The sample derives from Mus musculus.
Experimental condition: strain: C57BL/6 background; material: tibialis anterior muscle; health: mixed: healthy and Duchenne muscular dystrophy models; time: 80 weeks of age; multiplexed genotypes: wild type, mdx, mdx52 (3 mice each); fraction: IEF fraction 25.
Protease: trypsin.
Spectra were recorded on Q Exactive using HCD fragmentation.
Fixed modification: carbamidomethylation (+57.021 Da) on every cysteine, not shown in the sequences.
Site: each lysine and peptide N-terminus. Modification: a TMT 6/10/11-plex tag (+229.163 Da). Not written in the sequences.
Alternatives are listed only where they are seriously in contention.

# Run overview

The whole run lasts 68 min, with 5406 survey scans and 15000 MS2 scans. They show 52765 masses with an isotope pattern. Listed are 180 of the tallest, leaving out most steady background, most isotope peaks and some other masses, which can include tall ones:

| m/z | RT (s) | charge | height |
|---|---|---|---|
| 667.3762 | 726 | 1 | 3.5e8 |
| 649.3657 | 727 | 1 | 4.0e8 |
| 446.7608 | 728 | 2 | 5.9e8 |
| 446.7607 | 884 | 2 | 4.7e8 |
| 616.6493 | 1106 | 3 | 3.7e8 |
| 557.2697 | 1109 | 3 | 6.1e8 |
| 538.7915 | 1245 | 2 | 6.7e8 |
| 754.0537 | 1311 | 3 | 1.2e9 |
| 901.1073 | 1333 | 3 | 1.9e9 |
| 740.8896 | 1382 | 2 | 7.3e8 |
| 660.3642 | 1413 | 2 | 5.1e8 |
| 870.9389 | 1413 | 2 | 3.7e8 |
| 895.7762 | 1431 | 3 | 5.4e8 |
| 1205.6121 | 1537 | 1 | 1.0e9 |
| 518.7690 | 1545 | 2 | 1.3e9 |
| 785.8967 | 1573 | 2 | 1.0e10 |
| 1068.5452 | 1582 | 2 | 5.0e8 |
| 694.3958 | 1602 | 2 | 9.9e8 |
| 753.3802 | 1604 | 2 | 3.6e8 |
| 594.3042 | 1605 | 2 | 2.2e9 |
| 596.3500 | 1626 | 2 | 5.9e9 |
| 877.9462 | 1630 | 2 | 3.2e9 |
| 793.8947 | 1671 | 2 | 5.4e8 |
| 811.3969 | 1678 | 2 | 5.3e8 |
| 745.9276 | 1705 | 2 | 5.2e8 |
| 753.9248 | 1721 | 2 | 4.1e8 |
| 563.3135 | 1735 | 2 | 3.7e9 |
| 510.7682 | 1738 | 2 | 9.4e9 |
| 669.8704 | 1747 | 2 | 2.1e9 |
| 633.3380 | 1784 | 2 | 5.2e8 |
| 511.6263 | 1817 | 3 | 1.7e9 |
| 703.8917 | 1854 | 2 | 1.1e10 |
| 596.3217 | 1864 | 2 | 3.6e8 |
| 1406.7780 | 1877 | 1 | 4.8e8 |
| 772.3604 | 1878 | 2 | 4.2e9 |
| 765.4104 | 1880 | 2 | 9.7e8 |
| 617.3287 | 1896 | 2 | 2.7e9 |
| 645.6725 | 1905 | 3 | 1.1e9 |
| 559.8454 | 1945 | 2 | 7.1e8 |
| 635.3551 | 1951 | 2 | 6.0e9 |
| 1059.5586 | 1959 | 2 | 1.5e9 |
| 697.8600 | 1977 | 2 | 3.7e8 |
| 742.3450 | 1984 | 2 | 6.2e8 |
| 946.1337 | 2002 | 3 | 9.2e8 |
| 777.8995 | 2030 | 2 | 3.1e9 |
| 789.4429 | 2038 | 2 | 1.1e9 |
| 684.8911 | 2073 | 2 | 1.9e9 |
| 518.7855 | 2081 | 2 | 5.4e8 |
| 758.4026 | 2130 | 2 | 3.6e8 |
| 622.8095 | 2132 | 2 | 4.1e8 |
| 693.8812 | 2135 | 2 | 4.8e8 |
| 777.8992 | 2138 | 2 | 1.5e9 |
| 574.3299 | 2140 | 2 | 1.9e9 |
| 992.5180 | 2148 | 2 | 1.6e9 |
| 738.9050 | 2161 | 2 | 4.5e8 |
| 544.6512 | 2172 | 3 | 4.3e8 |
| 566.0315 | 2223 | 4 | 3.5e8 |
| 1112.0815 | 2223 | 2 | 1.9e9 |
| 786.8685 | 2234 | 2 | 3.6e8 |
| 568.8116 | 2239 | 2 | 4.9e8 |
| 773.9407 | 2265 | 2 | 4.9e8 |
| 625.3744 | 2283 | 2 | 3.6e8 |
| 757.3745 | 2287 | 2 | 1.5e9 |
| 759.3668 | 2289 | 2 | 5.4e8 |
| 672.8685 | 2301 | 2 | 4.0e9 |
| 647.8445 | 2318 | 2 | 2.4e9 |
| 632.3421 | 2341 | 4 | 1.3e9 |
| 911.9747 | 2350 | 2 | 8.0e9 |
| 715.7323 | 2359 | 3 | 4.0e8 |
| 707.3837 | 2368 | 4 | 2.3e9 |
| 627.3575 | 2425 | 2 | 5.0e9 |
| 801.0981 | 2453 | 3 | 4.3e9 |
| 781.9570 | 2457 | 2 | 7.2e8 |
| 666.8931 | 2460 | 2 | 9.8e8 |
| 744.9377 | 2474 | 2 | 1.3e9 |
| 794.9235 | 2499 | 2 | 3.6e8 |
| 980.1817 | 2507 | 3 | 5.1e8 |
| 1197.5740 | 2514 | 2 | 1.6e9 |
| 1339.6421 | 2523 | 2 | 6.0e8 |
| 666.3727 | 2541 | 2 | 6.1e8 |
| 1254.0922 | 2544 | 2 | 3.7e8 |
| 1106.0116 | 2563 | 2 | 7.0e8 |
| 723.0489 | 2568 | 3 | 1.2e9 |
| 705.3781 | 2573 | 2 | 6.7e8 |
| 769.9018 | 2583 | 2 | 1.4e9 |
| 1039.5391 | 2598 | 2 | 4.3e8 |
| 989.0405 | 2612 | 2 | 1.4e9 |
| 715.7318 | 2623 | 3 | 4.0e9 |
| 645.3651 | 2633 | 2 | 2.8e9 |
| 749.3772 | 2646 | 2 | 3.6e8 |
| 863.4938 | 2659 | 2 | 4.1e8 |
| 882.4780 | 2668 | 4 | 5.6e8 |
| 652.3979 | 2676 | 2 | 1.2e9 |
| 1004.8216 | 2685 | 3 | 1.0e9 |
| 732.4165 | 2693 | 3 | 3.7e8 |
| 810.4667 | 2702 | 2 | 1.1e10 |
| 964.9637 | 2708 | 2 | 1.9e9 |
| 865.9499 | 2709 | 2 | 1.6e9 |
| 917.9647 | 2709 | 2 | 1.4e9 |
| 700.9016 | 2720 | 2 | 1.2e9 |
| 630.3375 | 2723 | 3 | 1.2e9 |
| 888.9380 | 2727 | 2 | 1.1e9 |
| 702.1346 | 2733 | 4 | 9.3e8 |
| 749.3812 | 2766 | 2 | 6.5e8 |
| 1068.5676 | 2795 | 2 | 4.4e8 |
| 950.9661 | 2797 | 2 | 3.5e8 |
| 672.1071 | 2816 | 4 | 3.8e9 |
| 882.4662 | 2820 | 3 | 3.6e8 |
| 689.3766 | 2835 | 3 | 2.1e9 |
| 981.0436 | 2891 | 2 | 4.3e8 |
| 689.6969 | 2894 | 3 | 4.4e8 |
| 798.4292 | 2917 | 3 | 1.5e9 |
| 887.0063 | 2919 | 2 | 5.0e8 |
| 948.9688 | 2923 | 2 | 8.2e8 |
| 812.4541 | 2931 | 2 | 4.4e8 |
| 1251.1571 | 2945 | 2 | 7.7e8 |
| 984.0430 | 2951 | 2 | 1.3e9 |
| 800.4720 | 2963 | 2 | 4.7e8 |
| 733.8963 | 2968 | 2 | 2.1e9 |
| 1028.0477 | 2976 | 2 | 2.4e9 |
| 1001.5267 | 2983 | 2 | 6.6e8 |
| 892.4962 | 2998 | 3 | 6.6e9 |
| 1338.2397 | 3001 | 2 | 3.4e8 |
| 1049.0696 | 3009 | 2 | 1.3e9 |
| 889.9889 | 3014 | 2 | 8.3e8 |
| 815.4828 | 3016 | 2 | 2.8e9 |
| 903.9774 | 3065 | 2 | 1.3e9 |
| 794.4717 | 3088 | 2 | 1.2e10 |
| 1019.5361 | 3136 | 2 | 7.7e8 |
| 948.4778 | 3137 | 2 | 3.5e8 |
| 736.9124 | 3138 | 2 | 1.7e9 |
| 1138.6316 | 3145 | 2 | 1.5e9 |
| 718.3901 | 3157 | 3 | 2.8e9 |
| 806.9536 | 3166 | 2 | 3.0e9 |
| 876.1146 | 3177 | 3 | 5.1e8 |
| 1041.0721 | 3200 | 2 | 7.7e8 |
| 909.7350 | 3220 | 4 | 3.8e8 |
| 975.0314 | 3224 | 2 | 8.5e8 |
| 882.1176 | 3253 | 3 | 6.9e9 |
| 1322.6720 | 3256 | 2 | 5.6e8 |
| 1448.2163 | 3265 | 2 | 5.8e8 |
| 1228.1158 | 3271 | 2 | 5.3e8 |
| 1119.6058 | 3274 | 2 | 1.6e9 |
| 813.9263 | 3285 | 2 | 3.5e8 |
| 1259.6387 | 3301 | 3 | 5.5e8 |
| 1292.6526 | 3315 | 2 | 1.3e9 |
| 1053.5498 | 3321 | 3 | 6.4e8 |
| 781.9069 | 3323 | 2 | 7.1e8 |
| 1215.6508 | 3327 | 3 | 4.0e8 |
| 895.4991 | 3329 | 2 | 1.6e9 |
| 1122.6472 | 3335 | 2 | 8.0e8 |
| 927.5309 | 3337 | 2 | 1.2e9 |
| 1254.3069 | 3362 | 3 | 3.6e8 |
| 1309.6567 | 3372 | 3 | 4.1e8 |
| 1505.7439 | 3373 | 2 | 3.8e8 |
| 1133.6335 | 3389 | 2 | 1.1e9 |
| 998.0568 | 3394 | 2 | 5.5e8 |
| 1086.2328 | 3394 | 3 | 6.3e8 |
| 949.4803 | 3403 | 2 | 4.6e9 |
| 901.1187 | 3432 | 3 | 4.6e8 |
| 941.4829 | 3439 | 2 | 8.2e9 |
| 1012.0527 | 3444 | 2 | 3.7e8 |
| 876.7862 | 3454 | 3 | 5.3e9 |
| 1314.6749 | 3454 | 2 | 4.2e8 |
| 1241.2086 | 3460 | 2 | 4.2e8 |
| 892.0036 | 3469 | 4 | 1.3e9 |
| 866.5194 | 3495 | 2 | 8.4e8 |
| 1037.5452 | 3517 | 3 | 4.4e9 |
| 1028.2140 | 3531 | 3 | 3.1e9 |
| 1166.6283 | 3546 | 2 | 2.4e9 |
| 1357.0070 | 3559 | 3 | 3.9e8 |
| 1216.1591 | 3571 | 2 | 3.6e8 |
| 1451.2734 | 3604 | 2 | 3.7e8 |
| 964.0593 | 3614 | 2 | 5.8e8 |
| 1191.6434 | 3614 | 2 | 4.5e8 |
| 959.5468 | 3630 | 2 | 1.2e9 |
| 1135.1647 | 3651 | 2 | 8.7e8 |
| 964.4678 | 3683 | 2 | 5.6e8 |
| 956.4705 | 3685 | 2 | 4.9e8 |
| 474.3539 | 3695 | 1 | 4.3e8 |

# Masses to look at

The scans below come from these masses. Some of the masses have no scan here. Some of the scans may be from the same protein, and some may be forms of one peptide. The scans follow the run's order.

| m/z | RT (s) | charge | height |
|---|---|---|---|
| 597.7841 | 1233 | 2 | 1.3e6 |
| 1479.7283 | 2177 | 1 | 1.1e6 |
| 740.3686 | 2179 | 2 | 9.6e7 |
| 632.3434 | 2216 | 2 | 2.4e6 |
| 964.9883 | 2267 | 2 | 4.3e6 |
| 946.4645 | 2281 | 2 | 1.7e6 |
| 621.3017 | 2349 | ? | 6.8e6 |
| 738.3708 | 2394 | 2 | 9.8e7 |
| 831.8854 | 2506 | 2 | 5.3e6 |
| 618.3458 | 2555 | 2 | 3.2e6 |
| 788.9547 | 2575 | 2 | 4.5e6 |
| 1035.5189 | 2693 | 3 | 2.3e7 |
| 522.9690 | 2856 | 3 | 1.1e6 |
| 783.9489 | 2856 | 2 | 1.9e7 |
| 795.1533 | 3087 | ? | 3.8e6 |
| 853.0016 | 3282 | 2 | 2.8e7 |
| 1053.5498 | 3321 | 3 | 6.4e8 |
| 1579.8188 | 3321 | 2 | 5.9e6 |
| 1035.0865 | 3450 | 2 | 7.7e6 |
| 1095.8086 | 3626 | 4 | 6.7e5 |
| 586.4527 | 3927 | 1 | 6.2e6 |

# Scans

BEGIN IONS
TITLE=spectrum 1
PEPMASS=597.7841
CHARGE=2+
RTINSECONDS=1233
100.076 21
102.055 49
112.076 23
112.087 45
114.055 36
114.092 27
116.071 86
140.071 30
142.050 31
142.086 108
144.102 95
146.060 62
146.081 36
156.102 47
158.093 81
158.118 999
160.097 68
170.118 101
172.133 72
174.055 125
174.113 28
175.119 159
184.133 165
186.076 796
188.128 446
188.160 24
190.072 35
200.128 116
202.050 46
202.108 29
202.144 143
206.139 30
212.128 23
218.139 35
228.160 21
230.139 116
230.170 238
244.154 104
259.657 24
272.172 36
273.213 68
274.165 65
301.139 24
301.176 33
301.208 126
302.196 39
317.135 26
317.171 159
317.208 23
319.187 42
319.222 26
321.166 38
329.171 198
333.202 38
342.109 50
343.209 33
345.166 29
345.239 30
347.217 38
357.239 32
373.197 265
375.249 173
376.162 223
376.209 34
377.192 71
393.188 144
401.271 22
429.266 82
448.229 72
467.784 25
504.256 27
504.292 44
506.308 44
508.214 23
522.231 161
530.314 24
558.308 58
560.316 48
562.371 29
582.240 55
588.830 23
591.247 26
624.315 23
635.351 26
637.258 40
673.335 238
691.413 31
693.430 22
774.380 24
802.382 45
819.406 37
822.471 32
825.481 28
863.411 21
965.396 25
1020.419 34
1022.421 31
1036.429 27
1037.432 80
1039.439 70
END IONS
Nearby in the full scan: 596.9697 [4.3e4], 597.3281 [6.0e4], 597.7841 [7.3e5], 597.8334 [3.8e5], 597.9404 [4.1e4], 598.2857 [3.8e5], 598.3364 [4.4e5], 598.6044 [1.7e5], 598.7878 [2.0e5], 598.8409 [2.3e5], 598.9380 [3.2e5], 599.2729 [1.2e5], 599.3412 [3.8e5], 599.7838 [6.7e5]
Fragment ions: 102.055 immonium E; 112.087 immonium R-NH3; 158.093 y(1)-NH3+; 175.119 y(1)+; 230.170 intact tag; 273.213 a(1)+; 301.208 b(1)+; 376.162 y(2)-NH3+; 393.188 y(2)+; 401.271 a(2)+; 429.266 b(2)+; 522.231 y(3)+; 530.314 a(3)+; 558.308 b(3)+; 637.258 y(4)+; 673.335 b(4)+; 774.380 a(5)+; 802.382 b(5)+
ID: AQEDEW[+31.9898]R
Confidence in the match: 90%
Protein: Cytochrome c oxidase assembly protein COX11, mitochondrial (Cox11, Q6P8I6)

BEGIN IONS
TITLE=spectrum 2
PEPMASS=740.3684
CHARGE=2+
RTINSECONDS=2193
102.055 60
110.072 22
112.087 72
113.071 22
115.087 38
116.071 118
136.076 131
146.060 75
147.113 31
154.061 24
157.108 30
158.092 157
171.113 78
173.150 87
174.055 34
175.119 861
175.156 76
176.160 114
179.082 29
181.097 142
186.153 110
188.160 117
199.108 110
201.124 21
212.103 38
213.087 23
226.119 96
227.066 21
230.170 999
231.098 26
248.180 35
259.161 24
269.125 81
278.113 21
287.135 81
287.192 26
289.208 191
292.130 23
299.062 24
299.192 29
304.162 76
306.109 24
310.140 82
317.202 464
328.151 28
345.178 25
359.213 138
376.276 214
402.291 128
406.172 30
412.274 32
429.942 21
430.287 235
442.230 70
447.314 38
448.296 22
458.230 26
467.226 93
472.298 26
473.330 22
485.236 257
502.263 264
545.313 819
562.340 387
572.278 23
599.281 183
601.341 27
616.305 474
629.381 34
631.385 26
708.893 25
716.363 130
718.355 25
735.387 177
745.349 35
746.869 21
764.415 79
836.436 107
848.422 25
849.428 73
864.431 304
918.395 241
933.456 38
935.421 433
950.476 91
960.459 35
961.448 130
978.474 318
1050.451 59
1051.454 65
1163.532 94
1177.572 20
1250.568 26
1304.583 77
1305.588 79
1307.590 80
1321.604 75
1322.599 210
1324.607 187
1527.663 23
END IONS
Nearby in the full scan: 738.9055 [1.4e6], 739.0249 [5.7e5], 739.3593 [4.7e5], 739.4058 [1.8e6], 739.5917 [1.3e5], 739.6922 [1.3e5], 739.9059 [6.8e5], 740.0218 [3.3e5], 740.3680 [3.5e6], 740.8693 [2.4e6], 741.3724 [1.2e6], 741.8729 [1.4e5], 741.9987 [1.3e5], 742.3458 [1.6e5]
Fragment ions: 102.055 immonium E; 112.087 immonium R-NH3; 157.108 y(1)-H2O+; 158.092 y(1)-NH3+; 171.113 int(PT-CO); 175.119 y(1)+; 181.097 int(PT-H2O); 199.108 int(PT); 212.103 int(NP); 213.087 int(TE-H2O); 230.170 intact tag; 231.098 int(TE); 278.113 int(DW[+3.9949]-CO); 287.135 y(2)-NH3+; 289.208 a(1)+; 304.162 y(2)+; 306.109 int(DW[+3.9949]); 310.140 int(PTE-H2O); 317.202 b(1)+; 328.151 int(PTE); 402.291 a(2)+; 412.274 b(2)-H2O+; 430.287 b(2)+; 485.236 y(4)-NH3+; 502.263 y(4)+; 545.313 b(3)+; 599.281 y(5)-NH3+; 616.305 y(5)+; 735.387 b(4)+; 745.349 y(6)+; 836.436 a(5)+; 864.431 b(5)+; 918.395 y(7)-NH3+; 935.421 y(7)+; 950.476 a(6)+; 960.459 b(6)-H2O+; 961.448 b(6)-NH3+; 978.474 b(6)+; 1050.451 y(8)+; 1051.454 y(8)+ isotope; 1163.532 y(9)+
ID: SLDW[+3.9949]ENPTER
Confidence in the match: 90%
Protein: Glycogen debranching enzyme (Agl, F8VPN4)

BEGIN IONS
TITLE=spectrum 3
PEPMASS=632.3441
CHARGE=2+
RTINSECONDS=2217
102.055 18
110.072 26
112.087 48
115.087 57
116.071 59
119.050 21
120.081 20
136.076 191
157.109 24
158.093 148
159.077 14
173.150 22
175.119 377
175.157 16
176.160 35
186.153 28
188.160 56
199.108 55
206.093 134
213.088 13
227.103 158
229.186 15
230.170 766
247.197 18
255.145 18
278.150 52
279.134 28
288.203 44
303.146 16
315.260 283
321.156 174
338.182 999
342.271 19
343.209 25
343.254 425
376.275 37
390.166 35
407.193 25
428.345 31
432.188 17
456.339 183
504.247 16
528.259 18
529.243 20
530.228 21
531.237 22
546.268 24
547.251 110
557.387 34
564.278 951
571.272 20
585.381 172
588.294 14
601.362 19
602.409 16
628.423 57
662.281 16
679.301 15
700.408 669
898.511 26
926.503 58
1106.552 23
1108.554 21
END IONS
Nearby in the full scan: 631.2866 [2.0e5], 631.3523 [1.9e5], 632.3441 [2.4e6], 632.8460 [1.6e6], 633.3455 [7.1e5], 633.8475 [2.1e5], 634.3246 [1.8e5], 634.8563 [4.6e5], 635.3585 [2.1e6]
Fragment ions: 102.055 immonium E; 112.087 immonium R-NH3; 136.076 immonium Y; 157.109 y(1)-H2O+; 158.093 y(1)-NH3+; 175.119 y(1)+; 199.108 int(PE-CO); 213.088 int(DP); 227.103 int(PE); 230.170 intact tag; 315.260 a(1)+; 321.156 y(2)-NH3+; 338.182 y(2)+; 343.254 b(1)+; 390.166 int(PEY); 428.345 a(2)+; 456.339 b(2)+; 546.268 y(4)-H2O+; 547.251 y(4)-NH3+; 557.387 a(3)+; 564.278 y(4)+; 585.381 b(3)+; 662.281 y(5)-NH3+; 679.301 y(5)+; 700.408 b(4)+; 898.511 a(6)+; 926.503 b(6)+
ID: IIQ[+0.9840]DPEYR
Confidence in the match: 99%
Protein: Glycogen debranching enzyme (Agl, F8VPN4)

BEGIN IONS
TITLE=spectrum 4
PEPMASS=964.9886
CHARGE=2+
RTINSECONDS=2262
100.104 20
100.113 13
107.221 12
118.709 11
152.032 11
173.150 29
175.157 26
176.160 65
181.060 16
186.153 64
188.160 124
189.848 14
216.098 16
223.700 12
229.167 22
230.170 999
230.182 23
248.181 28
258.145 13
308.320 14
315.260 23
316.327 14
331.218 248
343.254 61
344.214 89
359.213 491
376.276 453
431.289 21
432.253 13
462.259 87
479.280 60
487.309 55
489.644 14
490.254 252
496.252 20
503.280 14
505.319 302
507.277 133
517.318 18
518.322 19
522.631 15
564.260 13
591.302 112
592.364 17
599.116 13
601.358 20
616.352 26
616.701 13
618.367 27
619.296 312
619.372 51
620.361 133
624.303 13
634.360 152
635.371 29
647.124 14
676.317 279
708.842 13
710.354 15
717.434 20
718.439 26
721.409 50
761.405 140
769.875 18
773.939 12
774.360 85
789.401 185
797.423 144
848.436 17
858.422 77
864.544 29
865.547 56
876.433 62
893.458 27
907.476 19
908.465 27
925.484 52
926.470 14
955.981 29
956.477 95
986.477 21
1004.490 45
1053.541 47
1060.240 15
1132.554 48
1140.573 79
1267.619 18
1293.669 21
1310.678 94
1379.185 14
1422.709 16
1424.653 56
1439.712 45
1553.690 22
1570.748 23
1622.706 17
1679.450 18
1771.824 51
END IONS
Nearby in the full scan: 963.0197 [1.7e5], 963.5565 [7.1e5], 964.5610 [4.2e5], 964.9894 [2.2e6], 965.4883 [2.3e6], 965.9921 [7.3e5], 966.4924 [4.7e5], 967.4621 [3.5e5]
Fragment ions: 216.098 int(SQ); 230.170 intact tag; 258.145 int(GLS); 331.218 a(1)+; 359.213 b(1)+; 376.276 y(1)+; 462.259 a(2)+; 487.309 y(2)-H2O+; 490.254 b(2)+; 505.319 y(2)+; 591.302 a(3)+; 616.352 y(3)-H2O+; 619.296 b(3)+; 634.360 y(3)+; 676.317 b(4)+; 761.405 a(5)+; 789.401 b(5)+; 797.423 y(4)+; 848.436 a(6)+; 858.422 b(6)-H2O+; 876.433 b(6)+; 907.476 y(5)-H2O+; 925.484 y(5)+; 955.981 prec-H2O++; 956.477 prec-NH3++; 986.477 b(7)-H2O+; 1004.490 b(7)+; 1053.541 y(6)+; 1132.554 b(8)+; 1140.573 y(7)+; 1310.678 y(9)+; 1424.653 b(10)+; 1439.712 y(10)+; 1553.690 b(11)+; 1570.748 y(11)+
ID: EMEGLSQQYEEK
Confidence in the match: 99%
Protein: Myosin-11 (Myh11, O08638)

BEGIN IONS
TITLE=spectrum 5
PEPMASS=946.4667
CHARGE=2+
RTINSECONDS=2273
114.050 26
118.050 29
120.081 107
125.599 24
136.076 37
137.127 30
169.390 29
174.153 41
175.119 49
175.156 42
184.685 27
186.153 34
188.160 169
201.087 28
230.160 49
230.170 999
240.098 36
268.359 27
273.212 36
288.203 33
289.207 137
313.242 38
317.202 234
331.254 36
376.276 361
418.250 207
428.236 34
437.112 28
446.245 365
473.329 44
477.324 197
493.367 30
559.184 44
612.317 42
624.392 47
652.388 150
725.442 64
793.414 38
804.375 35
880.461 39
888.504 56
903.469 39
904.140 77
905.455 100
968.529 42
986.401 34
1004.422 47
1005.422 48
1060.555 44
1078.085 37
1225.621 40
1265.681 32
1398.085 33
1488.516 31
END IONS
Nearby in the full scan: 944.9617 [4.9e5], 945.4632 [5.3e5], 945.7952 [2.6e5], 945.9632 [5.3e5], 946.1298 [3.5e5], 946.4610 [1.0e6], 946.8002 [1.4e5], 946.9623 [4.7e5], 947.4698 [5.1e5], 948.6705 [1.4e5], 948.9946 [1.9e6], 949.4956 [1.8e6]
Fragment ions: 120.081 immonium F; 136.076 immonium Y; 230.170 intact tag; 289.207 a(1)+; 317.202 b(1)+; 376.276 y(1)+; 418.250 a(2)+; 428.236 b(2)-H2O+; 446.245 b(2)+; 477.324 y(2)+; 559.184 int(PCEGD); 624.392 y(3)+; 725.442 y(4)+; 888.504 y(5)+; 986.401 b(7)-H2O+; 1004.422 b(7)+; 1005.422 b(7)+ isotope; 1060.555 y(7)+
ID: SEPCEGDYTFTK
Confidence in the match: 99%
Protein: Interferon-induced very large GTPase 1 (Gvin1, Q80SU7)

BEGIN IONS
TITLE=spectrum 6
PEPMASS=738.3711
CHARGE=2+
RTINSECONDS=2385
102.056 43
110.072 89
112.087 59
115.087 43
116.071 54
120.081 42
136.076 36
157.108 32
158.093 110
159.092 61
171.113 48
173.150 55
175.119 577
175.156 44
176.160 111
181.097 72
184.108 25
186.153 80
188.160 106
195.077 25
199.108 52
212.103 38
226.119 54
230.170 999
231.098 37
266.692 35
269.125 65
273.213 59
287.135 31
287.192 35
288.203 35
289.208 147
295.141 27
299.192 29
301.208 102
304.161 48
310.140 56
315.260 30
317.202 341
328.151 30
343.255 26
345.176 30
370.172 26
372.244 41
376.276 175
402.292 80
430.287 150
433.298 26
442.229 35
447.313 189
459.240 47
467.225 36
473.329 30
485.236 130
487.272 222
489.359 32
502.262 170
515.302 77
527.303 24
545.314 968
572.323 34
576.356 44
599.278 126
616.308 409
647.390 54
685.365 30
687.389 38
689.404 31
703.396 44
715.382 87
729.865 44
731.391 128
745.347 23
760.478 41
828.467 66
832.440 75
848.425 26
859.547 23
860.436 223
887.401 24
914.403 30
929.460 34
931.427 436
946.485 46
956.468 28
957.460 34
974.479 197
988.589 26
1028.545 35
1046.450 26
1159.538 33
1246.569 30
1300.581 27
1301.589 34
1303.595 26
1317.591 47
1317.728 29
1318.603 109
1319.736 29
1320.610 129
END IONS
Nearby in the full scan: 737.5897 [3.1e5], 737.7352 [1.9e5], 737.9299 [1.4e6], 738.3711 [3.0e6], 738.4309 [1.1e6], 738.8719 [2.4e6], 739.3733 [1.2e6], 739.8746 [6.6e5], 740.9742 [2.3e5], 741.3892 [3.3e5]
Compared with scan 2, the neutral mass is about 3.99 Da lighter. Recurring here: scan 2's b(1)+, b(2)+, b(3)+, y(1)+, y(2)+, y(4)+, y(5)+ and y(6)+. Shifted by that mass: scan 2's b(4)+ to 731.391, b(5)+ to 860.436, b(6)+ to 974.479, y(7)+ to 931.427, y(8)+ to 1046.450.
Fragment ions: 102.056 immonium E; 112.087 immonium R-NH3; 157.108 y(1)-H2O+; 158.093 y(1)-NH3+; 159.092 immonium W; 171.113 int(PT-CO); 175.119 y(1)+; 181.097 int(PT-H2O); 184.108 int(NP-CO); 199.108 int(PT); 212.103 int(NP); 230.170 intact tag; 231.098 int(TE); 287.135 y(2)-NH3+; 289.208 a(1)+; 304.161 y(2)+; 310.140 int(PTE-H2O); 317.202 b(1)+; 328.151 int(PTE); 402.292 a(2)+; 430.287 b(2)+; 485.236 y(4)-NH3+; 502.262 y(4)+; 527.303 b(3)-H2O+; 545.314 b(3)+; 599.278 y(5)-NH3+; 616.308 y(5)+; 703.396 a(4)+; 731.391 b(4)+; 745.347 y(6)+; 832.440 a(5)+; 860.436 b(5)+; 914.403 y(7)-NH3+; 931.427 y(7)+; 946.485 a(6)+; 956.468 b(6)-H2O+; 957.460 b(6)-NH3+; 974.479 b(6)+; 1046.450 y(8)+; 1159.538 y(9)+
ID: SLDWENPTER
Confidence in the match: 99%
Protein: Glycogen debranching enzyme (Agl, F8VPN4)

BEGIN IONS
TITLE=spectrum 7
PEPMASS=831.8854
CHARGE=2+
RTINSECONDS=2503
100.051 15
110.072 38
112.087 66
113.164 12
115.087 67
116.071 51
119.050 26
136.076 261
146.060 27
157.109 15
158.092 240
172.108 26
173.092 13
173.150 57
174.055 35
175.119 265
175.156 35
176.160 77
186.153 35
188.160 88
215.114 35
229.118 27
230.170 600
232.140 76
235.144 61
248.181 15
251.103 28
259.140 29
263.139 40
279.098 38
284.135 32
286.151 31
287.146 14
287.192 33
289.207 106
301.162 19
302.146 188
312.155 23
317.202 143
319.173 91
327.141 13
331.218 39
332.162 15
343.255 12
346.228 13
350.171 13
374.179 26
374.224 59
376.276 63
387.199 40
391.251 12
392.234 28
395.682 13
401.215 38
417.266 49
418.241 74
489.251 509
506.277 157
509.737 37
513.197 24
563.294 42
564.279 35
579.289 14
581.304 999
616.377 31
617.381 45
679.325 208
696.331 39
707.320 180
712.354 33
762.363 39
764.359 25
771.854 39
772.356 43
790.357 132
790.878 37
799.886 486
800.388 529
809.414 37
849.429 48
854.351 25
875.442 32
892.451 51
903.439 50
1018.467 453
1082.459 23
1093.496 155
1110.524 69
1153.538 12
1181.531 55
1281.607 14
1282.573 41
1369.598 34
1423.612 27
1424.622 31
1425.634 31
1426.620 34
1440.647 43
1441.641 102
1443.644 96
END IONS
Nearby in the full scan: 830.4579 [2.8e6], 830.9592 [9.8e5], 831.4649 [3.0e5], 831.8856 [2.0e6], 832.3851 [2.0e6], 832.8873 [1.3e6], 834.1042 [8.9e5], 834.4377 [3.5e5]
Fragment ions: 112.087 immonium R-NH3; 136.076 immonium Y; 157.109 y(1)-H2O+; 158.092 y(1)-NH3+; 175.119 y(1)+; 215.114 y(2)-NH3+; 229.118 int(ID); 230.170 intact tag; 232.140 y(2)+; 235.144 int(YV-CO); 251.103 int(DY-CO); 263.139 int(YV); 279.098 int(DY); 289.207 a(1)+; 301.162 y(3)-H2O+; 302.146 y(3)-NH3+; 317.202 b(1)+; 319.173 y(3)+; 332.162 int(YVS-H2O); 346.228 a(2)+; 350.171 int(YVS); 374.224 b(2)+; 401.215 y(4)-NH3+; 418.241 y(4)+; 489.251 b(3)+; 563.294 y(5)-H2O+; 564.279 y(5)-NH3+; 581.304 y(5)+; 679.325 a(4)+; 696.331 y(6)+; 707.320 b(4)+; 790.357 b(5)-CH4SO+; 799.886 prec-CH4SO++; 800.388 prec-CH4SO++ isotope; 809.414 y(7)+; 854.351 b(5)+; 892.451 y(8)-CH4SO+; 903.439 b(6)-CH4SO+; 1018.467 b(7)-CH4SO+; 1082.459 b(7)+; 1110.524 y(9)-CH4SO+; 1181.531 b(8)-CH4SO+; 1282.573 y(11)-CH4SO+
ID: SGDW[+31.9898]M[+15.9949]IDYVSGR
Confidence in the match: 90%
Protein: Glycogen debranching enzyme (Agl, F8VPN4)

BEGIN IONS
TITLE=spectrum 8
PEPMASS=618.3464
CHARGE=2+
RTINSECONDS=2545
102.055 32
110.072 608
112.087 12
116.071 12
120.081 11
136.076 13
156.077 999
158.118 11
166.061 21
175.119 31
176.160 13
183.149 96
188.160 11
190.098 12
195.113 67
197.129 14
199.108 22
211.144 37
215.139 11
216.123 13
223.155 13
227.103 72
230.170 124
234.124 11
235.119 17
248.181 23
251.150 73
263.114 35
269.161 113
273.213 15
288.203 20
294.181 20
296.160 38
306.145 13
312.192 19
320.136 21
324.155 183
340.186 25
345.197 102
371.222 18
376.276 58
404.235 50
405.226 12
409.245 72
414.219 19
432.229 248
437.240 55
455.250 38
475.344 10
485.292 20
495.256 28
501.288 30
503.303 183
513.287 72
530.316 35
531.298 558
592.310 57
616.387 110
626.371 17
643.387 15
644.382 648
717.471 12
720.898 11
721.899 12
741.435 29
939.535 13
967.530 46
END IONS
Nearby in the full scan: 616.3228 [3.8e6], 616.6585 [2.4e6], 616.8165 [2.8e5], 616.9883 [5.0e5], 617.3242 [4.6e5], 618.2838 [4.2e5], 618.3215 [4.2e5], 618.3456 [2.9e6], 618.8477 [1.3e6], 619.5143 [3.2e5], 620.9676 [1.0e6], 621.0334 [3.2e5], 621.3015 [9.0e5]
Fragment ions: 102.055 immonium E; 110.072 immonium H; 156.077 y(1)+; 183.149 int(LP-CO); 195.113 int(PP); 199.108 int(PE-CO); 211.144 int(LP); 227.103 int(PE); 230.170 intact tag; 251.150 y(2)-H2O+; 269.161 y(2)+; 306.145 int(PPE-H2O); 324.155 int(PPE); 340.186 int(PEI); 345.197 b(1)+; 404.235 a(2)+; 414.219 b(2)-H2O+; 432.229 b(2)+; 437.240 int(LPPE); 495.256 y(4)+; 503.303 a(3)+; 513.287 b(3)-H2O+; 531.298 b(3)+; 592.310 y(5)+; 616.387 a(4)+; 626.371 b(4)-H2O+; 644.382 b(4)+; 741.435 b(5)+; 939.535 a(7)+; 967.530 b(7)+
ID: DSVLPPEIH
Confidence in the match: 99%
Protein: Immunity-related GTPase family M protein 3 (Igtp, Q9DCE9)

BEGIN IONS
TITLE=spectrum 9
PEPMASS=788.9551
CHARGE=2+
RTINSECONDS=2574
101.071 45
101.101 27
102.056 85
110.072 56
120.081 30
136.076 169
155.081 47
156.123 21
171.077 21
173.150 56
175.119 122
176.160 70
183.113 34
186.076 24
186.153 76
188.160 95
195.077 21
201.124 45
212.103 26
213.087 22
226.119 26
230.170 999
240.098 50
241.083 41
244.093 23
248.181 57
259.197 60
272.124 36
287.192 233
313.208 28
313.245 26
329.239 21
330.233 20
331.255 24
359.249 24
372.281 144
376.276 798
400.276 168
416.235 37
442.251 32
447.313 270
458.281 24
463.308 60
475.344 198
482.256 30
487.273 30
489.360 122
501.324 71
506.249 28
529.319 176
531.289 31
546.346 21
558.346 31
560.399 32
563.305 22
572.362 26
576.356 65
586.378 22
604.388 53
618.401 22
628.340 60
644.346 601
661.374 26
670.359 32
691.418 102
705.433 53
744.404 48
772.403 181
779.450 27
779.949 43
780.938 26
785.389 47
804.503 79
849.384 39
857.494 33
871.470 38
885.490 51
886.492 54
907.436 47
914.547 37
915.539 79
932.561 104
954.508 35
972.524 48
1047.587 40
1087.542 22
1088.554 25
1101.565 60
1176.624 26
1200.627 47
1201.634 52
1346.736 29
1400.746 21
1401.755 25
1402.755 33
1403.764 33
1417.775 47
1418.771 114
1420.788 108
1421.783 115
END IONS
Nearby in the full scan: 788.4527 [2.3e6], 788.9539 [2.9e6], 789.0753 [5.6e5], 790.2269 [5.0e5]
Fragment ions: 102.056 immonium E; 230.170 intact tag; 259.197 a(1)+; 287.192 b(1)+; 359.249 y(1)-NH3+; 372.281 a(2)+; 376.276 y(1)+; 400.276 b(2)+; 447.313 y(2)+; 558.346 y(3)-H2O+; 563.305 b(3)+; 576.356 y(3)+; 779.949 prec-H2O++; 886.492 b(6)-H2O+; 1201.634 b(9)+
ID: GLM[+31.9898]EVLPEAK
Confidence in the match: 90%
Protein: ADP-ribosylhydrolase ARH1 (Adprh, P54923)

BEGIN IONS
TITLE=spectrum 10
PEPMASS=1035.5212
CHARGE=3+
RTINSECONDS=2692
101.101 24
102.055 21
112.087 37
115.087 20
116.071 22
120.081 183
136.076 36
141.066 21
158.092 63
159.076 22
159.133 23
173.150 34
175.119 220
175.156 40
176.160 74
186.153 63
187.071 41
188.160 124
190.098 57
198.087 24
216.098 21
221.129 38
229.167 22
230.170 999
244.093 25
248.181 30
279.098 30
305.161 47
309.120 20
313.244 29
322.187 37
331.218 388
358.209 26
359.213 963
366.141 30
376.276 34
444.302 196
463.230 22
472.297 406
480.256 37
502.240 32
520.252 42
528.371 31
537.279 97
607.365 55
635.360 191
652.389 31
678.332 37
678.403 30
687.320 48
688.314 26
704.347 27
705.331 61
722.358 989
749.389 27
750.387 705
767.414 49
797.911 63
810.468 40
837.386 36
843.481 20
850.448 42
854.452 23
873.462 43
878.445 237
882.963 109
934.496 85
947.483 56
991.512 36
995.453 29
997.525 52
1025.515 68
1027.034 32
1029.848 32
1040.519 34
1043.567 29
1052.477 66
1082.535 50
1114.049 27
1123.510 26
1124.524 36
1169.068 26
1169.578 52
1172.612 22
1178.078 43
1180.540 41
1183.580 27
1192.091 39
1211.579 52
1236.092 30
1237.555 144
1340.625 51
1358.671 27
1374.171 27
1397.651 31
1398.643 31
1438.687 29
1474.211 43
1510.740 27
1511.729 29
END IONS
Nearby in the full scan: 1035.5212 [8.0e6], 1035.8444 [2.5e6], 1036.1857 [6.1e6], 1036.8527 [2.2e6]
Fragment ions: 102.055 immonium E; 112.087 immonium R-NH3; 120.081 immonium F; 136.076 immonium Y; 141.066 int(GT-H2O); 158.092 y(1)-NH3+; 159.076 int(GT); 175.119 y(1)+; 187.071 int(GE); 198.087 int(GGT-H2O); 216.098 int(GGT); 230.170 intact tag; 244.093 int(DQ); 279.098 int(YD); 305.161 y(2)-NH3+; 322.187 y(2)+; 331.218 a(1)+; 359.213 b(1)+; 444.302 a(2)+; 463.230 y(4)-NH3+; 472.297 b(2)+; 480.256 y(4)+; 520.252 y(5)-NH3+; 528.371 int(GLK); 537.279 y(5)+; 607.365 a(3)+; 635.360 b(3)+; 704.347 y(7)-H2O+; 705.331 y(7)-NH3+; 722.358 y(7)+; 750.387 b(4)+; 797.911 y(15)++; 837.386 y(8)+; 850.448 a(5)+; 854.452 y(16)++; 878.445 b(5)+; 882.963 y(17)++; 934.496 b(12)++; 947.483 y(18)++; 991.512 b(14)++; 995.453 y(10)+; 997.525 a(6)+; 1025.515 b(6)+; 1027.034 b(15)++; 1029.848 prec-NH3+++; 1040.519 y(20)++; 1052.477 y(11)+; 1082.535 b(7)+; 1114.049 y(21)++; 1123.510 y(12)+; 1169.068 y(22)-H2O++; 1169.578 y(22)-H2O++ isotope; 1178.078 y(22)++; 1180.540 y(13)+; 1183.580 b(19)-NH3++; 1192.091 b(19)++; 1211.579 b(8)+; 1237.555 y(14)+; 1340.625 b(9)+; 1397.651 b(10)+; 1398.643 b(10)+ isotope
ID: EIYDQFGEEGLKGGAGGTDGQGGTFR
Confidence in the match: 99%
Protein: DnaJ homolog subfamily B member 4 (Dnajb4, Q9D832)

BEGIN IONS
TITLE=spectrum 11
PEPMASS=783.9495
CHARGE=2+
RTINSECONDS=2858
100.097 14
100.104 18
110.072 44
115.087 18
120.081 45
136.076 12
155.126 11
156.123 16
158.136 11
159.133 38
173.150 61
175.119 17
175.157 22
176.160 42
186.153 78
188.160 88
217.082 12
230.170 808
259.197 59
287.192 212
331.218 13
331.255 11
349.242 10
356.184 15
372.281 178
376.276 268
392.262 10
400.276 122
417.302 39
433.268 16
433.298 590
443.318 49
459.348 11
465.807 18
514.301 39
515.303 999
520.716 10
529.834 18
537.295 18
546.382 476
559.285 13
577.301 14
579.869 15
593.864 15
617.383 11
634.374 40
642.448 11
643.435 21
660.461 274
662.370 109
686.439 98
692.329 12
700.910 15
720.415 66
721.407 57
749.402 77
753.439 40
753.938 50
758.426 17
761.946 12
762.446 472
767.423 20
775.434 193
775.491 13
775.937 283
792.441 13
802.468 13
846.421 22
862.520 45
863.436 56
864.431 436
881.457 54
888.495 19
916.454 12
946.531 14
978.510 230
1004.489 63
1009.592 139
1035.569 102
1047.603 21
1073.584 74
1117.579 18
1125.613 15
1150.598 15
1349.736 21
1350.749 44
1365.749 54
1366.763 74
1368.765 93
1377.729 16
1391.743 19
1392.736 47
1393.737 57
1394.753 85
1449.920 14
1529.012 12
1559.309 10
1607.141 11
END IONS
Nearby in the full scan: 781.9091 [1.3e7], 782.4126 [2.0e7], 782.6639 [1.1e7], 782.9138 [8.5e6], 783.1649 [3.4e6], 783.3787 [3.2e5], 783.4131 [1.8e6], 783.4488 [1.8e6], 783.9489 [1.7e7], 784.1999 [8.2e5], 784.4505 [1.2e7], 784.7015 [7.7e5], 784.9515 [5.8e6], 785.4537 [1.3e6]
Fragment ions: 120.081 immonium F; 230.170 intact tag; 259.197 a(1)+; 287.192 b(1)+; 372.281 a(2)+; 376.276 y(1)+; 400.276 b(2)+; 433.298 y(2)+; 515.303 b(3)+; 546.382 y(3)+; 634.374 a(4)+; 662.370 b(4)+; 721.407 a(5)+; 749.402 b(5)+; 846.421 b(6)-H2O+; 864.431 b(6)+
ID: GLDFSDRIGK selected as M+1
Confidence in the match: 90%
Protein: Dynactin subunit 2 (Dctn2, Q99KJ8)

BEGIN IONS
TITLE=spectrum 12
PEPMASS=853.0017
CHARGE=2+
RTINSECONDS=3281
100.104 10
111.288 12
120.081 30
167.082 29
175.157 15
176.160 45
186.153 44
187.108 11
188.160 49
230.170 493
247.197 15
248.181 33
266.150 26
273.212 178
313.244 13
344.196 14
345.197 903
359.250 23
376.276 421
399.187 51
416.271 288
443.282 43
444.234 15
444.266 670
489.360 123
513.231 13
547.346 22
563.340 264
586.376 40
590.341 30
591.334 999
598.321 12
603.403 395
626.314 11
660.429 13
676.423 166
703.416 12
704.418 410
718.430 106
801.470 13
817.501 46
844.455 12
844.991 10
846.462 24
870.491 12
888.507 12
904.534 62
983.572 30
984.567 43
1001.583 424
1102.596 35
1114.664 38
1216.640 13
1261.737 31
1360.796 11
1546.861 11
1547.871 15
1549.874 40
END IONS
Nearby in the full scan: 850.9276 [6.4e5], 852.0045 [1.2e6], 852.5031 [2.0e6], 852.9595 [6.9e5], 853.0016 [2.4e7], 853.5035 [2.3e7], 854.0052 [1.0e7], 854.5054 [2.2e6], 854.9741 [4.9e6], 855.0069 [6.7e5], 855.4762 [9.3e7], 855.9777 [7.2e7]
Fragment ions: 120.081 immonium F; 187.108 int(SV); 230.170 intact tag; 345.197 b(1)+; 359.250 y(1)-NH3+; 376.276 y(1)+; 399.187 int(PSVD); 416.271 a(2)+; 444.266 b(2)+; 489.360 y(2)+; 513.231 int(PSVDN); 563.340 a(3)+; 586.376 y(3)-NH3+; 591.334 b(3)+; 603.403 y(3)+; 626.314 int(PSVDNL); 676.423 a(4)+; 704.418 b(4)+; 718.430 y(4)+; 801.470 b(5)+; 817.501 y(5)+; 870.491 b(6)-H2O+; 888.507 b(6)+; 904.534 y(6)+; 983.572 y(7)-H2O+; 1001.583 y(7)+; 1102.596 b(8)+; 1114.664 y(8)+; 1216.640 b(9)+; 1261.737 y(9)+; 1360.796 y(10)+
ID: DVFLPSVDNLK
Confidence in the match: 99%
Protein: VIP36-like protein (Lman2l, P59481)

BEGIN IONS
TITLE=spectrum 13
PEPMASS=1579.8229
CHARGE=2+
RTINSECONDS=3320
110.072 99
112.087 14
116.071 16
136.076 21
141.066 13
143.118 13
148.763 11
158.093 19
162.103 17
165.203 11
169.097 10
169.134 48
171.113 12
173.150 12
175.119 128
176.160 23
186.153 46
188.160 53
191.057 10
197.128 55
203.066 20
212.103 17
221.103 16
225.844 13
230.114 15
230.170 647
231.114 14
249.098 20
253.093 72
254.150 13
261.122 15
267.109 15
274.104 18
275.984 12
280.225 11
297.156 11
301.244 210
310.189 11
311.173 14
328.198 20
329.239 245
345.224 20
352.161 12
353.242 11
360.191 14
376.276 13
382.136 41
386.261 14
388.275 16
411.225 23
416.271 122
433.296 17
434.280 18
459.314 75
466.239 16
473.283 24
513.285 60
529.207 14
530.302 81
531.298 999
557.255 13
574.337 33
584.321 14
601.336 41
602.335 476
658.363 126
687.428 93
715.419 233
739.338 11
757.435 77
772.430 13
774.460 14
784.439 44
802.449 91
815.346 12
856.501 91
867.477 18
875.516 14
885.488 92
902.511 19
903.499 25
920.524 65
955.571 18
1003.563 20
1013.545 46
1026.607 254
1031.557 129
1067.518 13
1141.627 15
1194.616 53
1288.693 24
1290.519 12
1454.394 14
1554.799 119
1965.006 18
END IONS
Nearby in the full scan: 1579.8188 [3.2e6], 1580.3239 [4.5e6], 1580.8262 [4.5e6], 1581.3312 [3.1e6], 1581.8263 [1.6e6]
Fragment ions: 110.072 immonium H; 112.087 immonium R-NH3; 136.076 immonium Y; 143.118 int(AV-CO); 158.093 y(1)-NH3+; 169.134 int(PV-CO); 171.113 int(AV); 175.119 y(1)+; 197.128 int(PV); 203.066 int(SD); 212.103 int(TQ-H2O); 230.114 int(TQ); 230.170 intact tag; 249.098 int(HE-H2O); 253.093 int(DH); 261.122 int(YP); 267.109 int(HE); 274.104 int(SDA); 301.244 a(1)+; 328.198 y(3)-NH3+; 329.239 b(1)+; 345.224 y(3)+; 352.161 int(VDH); 360.191 int(YPV); 382.136 int(DHE); 388.275 a(2)+; 411.225 int(PVVD); 416.271 b(2)+; 473.283 y(5)+; 513.285 b(3)-H2O+; 529.207 int(DHEF); 530.302 y(6)+; 531.298 b(3)+; 574.337 a(4)+; 584.321 b(4)-H2O+; 601.336 y(7)+; 602.335 b(4)+; 658.363 y(8)+; 687.428 a(5)+; 715.419 b(5)+; 757.435 y(9)+; 774.460 a(6)+; 784.439 b(6)-H2O+; 802.449 b(6)+; 856.501 y(10)+; 885.488 b(7)-H2O+; 903.499 b(7)+; 955.571 y(11)+; 1003.563 a(8)+; 1013.545 b(8)-H2O+; 1026.607 y(12)+; 1031.557 b(8)+; 1141.627 y(13)+; 1194.616 b(9)+; 1288.693 y(14)+; 1554.799 y(16)+; 1965.006 y(20)+
ID: VSDAISTQYPVVDHEFDAVVVGAGGAGLR
Confidence in the match: 99%
Protein: Succinate dehydrogenase [ubiquinone] flavoprotein subunit, mitochondrial (Sdha, Q8K2B3)

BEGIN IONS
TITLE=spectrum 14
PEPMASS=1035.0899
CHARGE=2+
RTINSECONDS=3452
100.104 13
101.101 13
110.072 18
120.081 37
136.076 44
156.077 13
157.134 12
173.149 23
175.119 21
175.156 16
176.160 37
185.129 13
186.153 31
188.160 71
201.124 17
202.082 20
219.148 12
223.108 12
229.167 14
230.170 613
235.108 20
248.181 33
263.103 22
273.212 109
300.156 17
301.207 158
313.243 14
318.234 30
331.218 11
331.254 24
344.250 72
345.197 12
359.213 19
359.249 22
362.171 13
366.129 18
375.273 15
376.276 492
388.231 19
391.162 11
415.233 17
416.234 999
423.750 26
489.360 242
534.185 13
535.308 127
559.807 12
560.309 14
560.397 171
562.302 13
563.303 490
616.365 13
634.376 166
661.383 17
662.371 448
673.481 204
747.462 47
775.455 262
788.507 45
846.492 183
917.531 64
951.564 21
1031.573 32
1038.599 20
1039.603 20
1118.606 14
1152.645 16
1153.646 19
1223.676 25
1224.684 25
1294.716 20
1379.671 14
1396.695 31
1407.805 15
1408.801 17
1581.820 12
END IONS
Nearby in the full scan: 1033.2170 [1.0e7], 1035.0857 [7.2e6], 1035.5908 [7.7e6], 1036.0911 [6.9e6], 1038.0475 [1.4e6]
Fragment ions: 120.081 immonium F; 136.076 immonium Y; 157.134 int(LA-CO); 185.129 int(LA); 202.082 int(NS); 230.170 intact tag; 235.108 int(DF-CO); 263.103 int(DF); 273.212 a(1)+; 300.156 int(DLA); 301.207 b(1)+; 359.249 y(1)-NH3+; 362.171 int(DFV); 366.129 int(SYD); 376.276 y(1)+; 416.234 b(2)+; 489.360 y(2)+; 535.308 a(3)+; 560.397 y(3)+; 563.303 b(3)+; 634.376 a(4)+; 662.371 b(4)+; 673.481 y(4)+; 747.462 a(5)+; 775.455 b(5)+; 788.507 y(5)+; 846.492 b(6)+; 917.531 b(7)+; 951.564 y(6)+; 1031.573 b(8)+; 1038.599 y(7)+; 1039.603 y(7)+ isotope; 1118.606 b(9)+; 1152.645 y(8)+; 1153.646 y(8)+ isotope; 1223.676 y(9)+; 1224.684 y(9)+ isotope; 1294.716 y(10)+; 1379.671 b(11)-NH3+; 1396.695 b(11)+; 1407.805 y(11)+; 1408.801 y(11)+ isotope
ID: ADFVLAANSYDLAIK
Confidence in the match: 99%
Protein: Peptidyl-prolyl cis-trans isomerase FKBP8 (Fkbp8, O35465)

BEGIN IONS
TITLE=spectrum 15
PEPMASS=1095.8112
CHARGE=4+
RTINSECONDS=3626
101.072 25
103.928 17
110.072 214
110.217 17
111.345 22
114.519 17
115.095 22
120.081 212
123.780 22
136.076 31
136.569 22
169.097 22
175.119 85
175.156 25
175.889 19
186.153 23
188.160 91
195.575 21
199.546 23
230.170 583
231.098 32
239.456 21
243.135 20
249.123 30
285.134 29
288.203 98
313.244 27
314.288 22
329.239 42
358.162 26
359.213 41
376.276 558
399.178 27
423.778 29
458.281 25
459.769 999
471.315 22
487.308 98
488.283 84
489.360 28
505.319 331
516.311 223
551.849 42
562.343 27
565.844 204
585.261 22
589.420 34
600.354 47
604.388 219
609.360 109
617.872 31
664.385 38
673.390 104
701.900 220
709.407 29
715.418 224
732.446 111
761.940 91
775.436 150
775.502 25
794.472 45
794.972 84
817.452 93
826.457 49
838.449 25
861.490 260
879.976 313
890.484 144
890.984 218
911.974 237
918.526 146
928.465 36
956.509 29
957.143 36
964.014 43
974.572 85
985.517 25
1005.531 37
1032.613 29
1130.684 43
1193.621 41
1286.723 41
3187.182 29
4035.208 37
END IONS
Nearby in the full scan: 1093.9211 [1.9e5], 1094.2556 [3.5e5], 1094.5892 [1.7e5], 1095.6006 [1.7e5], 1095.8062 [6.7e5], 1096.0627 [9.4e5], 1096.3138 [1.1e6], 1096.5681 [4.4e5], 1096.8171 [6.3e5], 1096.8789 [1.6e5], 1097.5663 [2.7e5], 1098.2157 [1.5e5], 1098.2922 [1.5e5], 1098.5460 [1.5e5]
Fragment ions: 101.072 immonium Q; 110.072 immonium H; 120.081 immonium F; 230.170 intact tag; 231.098 int(TE); 243.135 int(IE); 249.123 int(FT); 285.134 int(FH); 358.162 int(EDL); 376.276 y(1)+; 399.178 int(FHN); 459.769 b(4)++; 487.308 y(2)-H2O+; 505.319 y(2)+; 516.311 b(5)++; 565.844 b(6)++; 600.354 b(7)-H2O++; 604.388 y(3)+; 609.360 b(7)++; 664.385 b(8)-H2O++; 673.390 b(8)++; 701.900 b(9)++; 715.418 y(4)-NH3+; 732.446 y(4)+; 775.436 b(10)++; 775.502 a(3)+; 817.452 b(11)-NH3++; 861.490 y(5)+; 890.484 b(12)++; 890.984 b(12)++ isotope; 918.526 b(4)+; 928.465 b(20)+++; 964.014 b(13)++; 974.572 y(6)+; 1005.531 b(14)-H2O++; 1130.684 b(6)+
ID: SKEDLVSQGFTEFTIEDFHNTFM[+15.9949]DLIEQVEK
Confidence in the match: 99%
Protein: Ubiquitin thioesterase OTUB1 (Otub1, Q7TQI3)

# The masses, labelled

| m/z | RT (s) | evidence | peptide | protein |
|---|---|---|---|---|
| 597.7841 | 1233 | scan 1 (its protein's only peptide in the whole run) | AQEDEW[+31.9898]R | Cox11 (rests on one peptide) |
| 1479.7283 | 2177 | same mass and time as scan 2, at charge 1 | SLDW[+3.9949]ENPTER | Agl |
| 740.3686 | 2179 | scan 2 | SLDW[+3.9949]ENPTER | Agl |
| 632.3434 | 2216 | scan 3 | IIQ[+0.9840]DPEYR | Agl |
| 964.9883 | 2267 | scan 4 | EMEGLSQQYEEK | Myh11 |
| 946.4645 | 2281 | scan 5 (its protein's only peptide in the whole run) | SEPCEGDYTFTK | Gvin1 (rests on one peptide) |
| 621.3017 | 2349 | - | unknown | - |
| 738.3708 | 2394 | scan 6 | SLDWENPTER | Agl |
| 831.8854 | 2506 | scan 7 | SGDW[+31.9898]M[+15.9949]IDYVSGR | Agl |
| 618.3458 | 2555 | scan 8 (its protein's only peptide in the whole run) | DSVLPPEIH | Igtp (rests on one peptide) |
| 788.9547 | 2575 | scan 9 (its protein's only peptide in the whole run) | GLM[+31.9898]EVLPEAK | Adprh (rests on one peptide) |
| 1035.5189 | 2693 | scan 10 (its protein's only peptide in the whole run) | EIYDQFGEEGLKGGAGGTDGQGGTFR | Dnajb4 (rests on one peptide) |
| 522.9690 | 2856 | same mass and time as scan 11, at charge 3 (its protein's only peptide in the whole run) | GLDFSDRIGK selected as M+1 | Dctn2 (rests on one peptide) |
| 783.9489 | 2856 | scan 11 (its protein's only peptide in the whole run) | GLDFSDRIGK selected as M+1 | Dctn2 (rests on one peptide) |
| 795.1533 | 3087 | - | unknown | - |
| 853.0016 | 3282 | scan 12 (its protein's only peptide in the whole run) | DVFLPSVDNLK | Lman2l (rests on one peptide) |
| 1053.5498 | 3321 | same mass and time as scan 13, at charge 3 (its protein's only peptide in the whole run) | VSDAISTQYPVVDHEFDAVVVGAGGAGLR | Sdha (rests on one peptide) |
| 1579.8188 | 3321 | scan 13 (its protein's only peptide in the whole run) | VSDAISTQYPVVDHEFDAVVVGAGGAGLR | Sdha (rests on one peptide) |
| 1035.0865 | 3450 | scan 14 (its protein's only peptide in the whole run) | ADFVLAANSYDLAIK | Fkbp8 (rests on one peptide) |
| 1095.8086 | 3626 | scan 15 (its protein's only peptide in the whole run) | SKEDLVSQGFTEFTIEDFHNTFM[+15.9949]DLIEQVEK | Otub1 (rests on one peptide) |
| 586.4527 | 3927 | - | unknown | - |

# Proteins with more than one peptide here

- Scans 2, 3, 6 and 7: 3 peptides of Glycogen debranching enzyme (Agl, F8VPN4). These scans cover residues 64-73, 335-342 and 962-973 of its 1532 residues.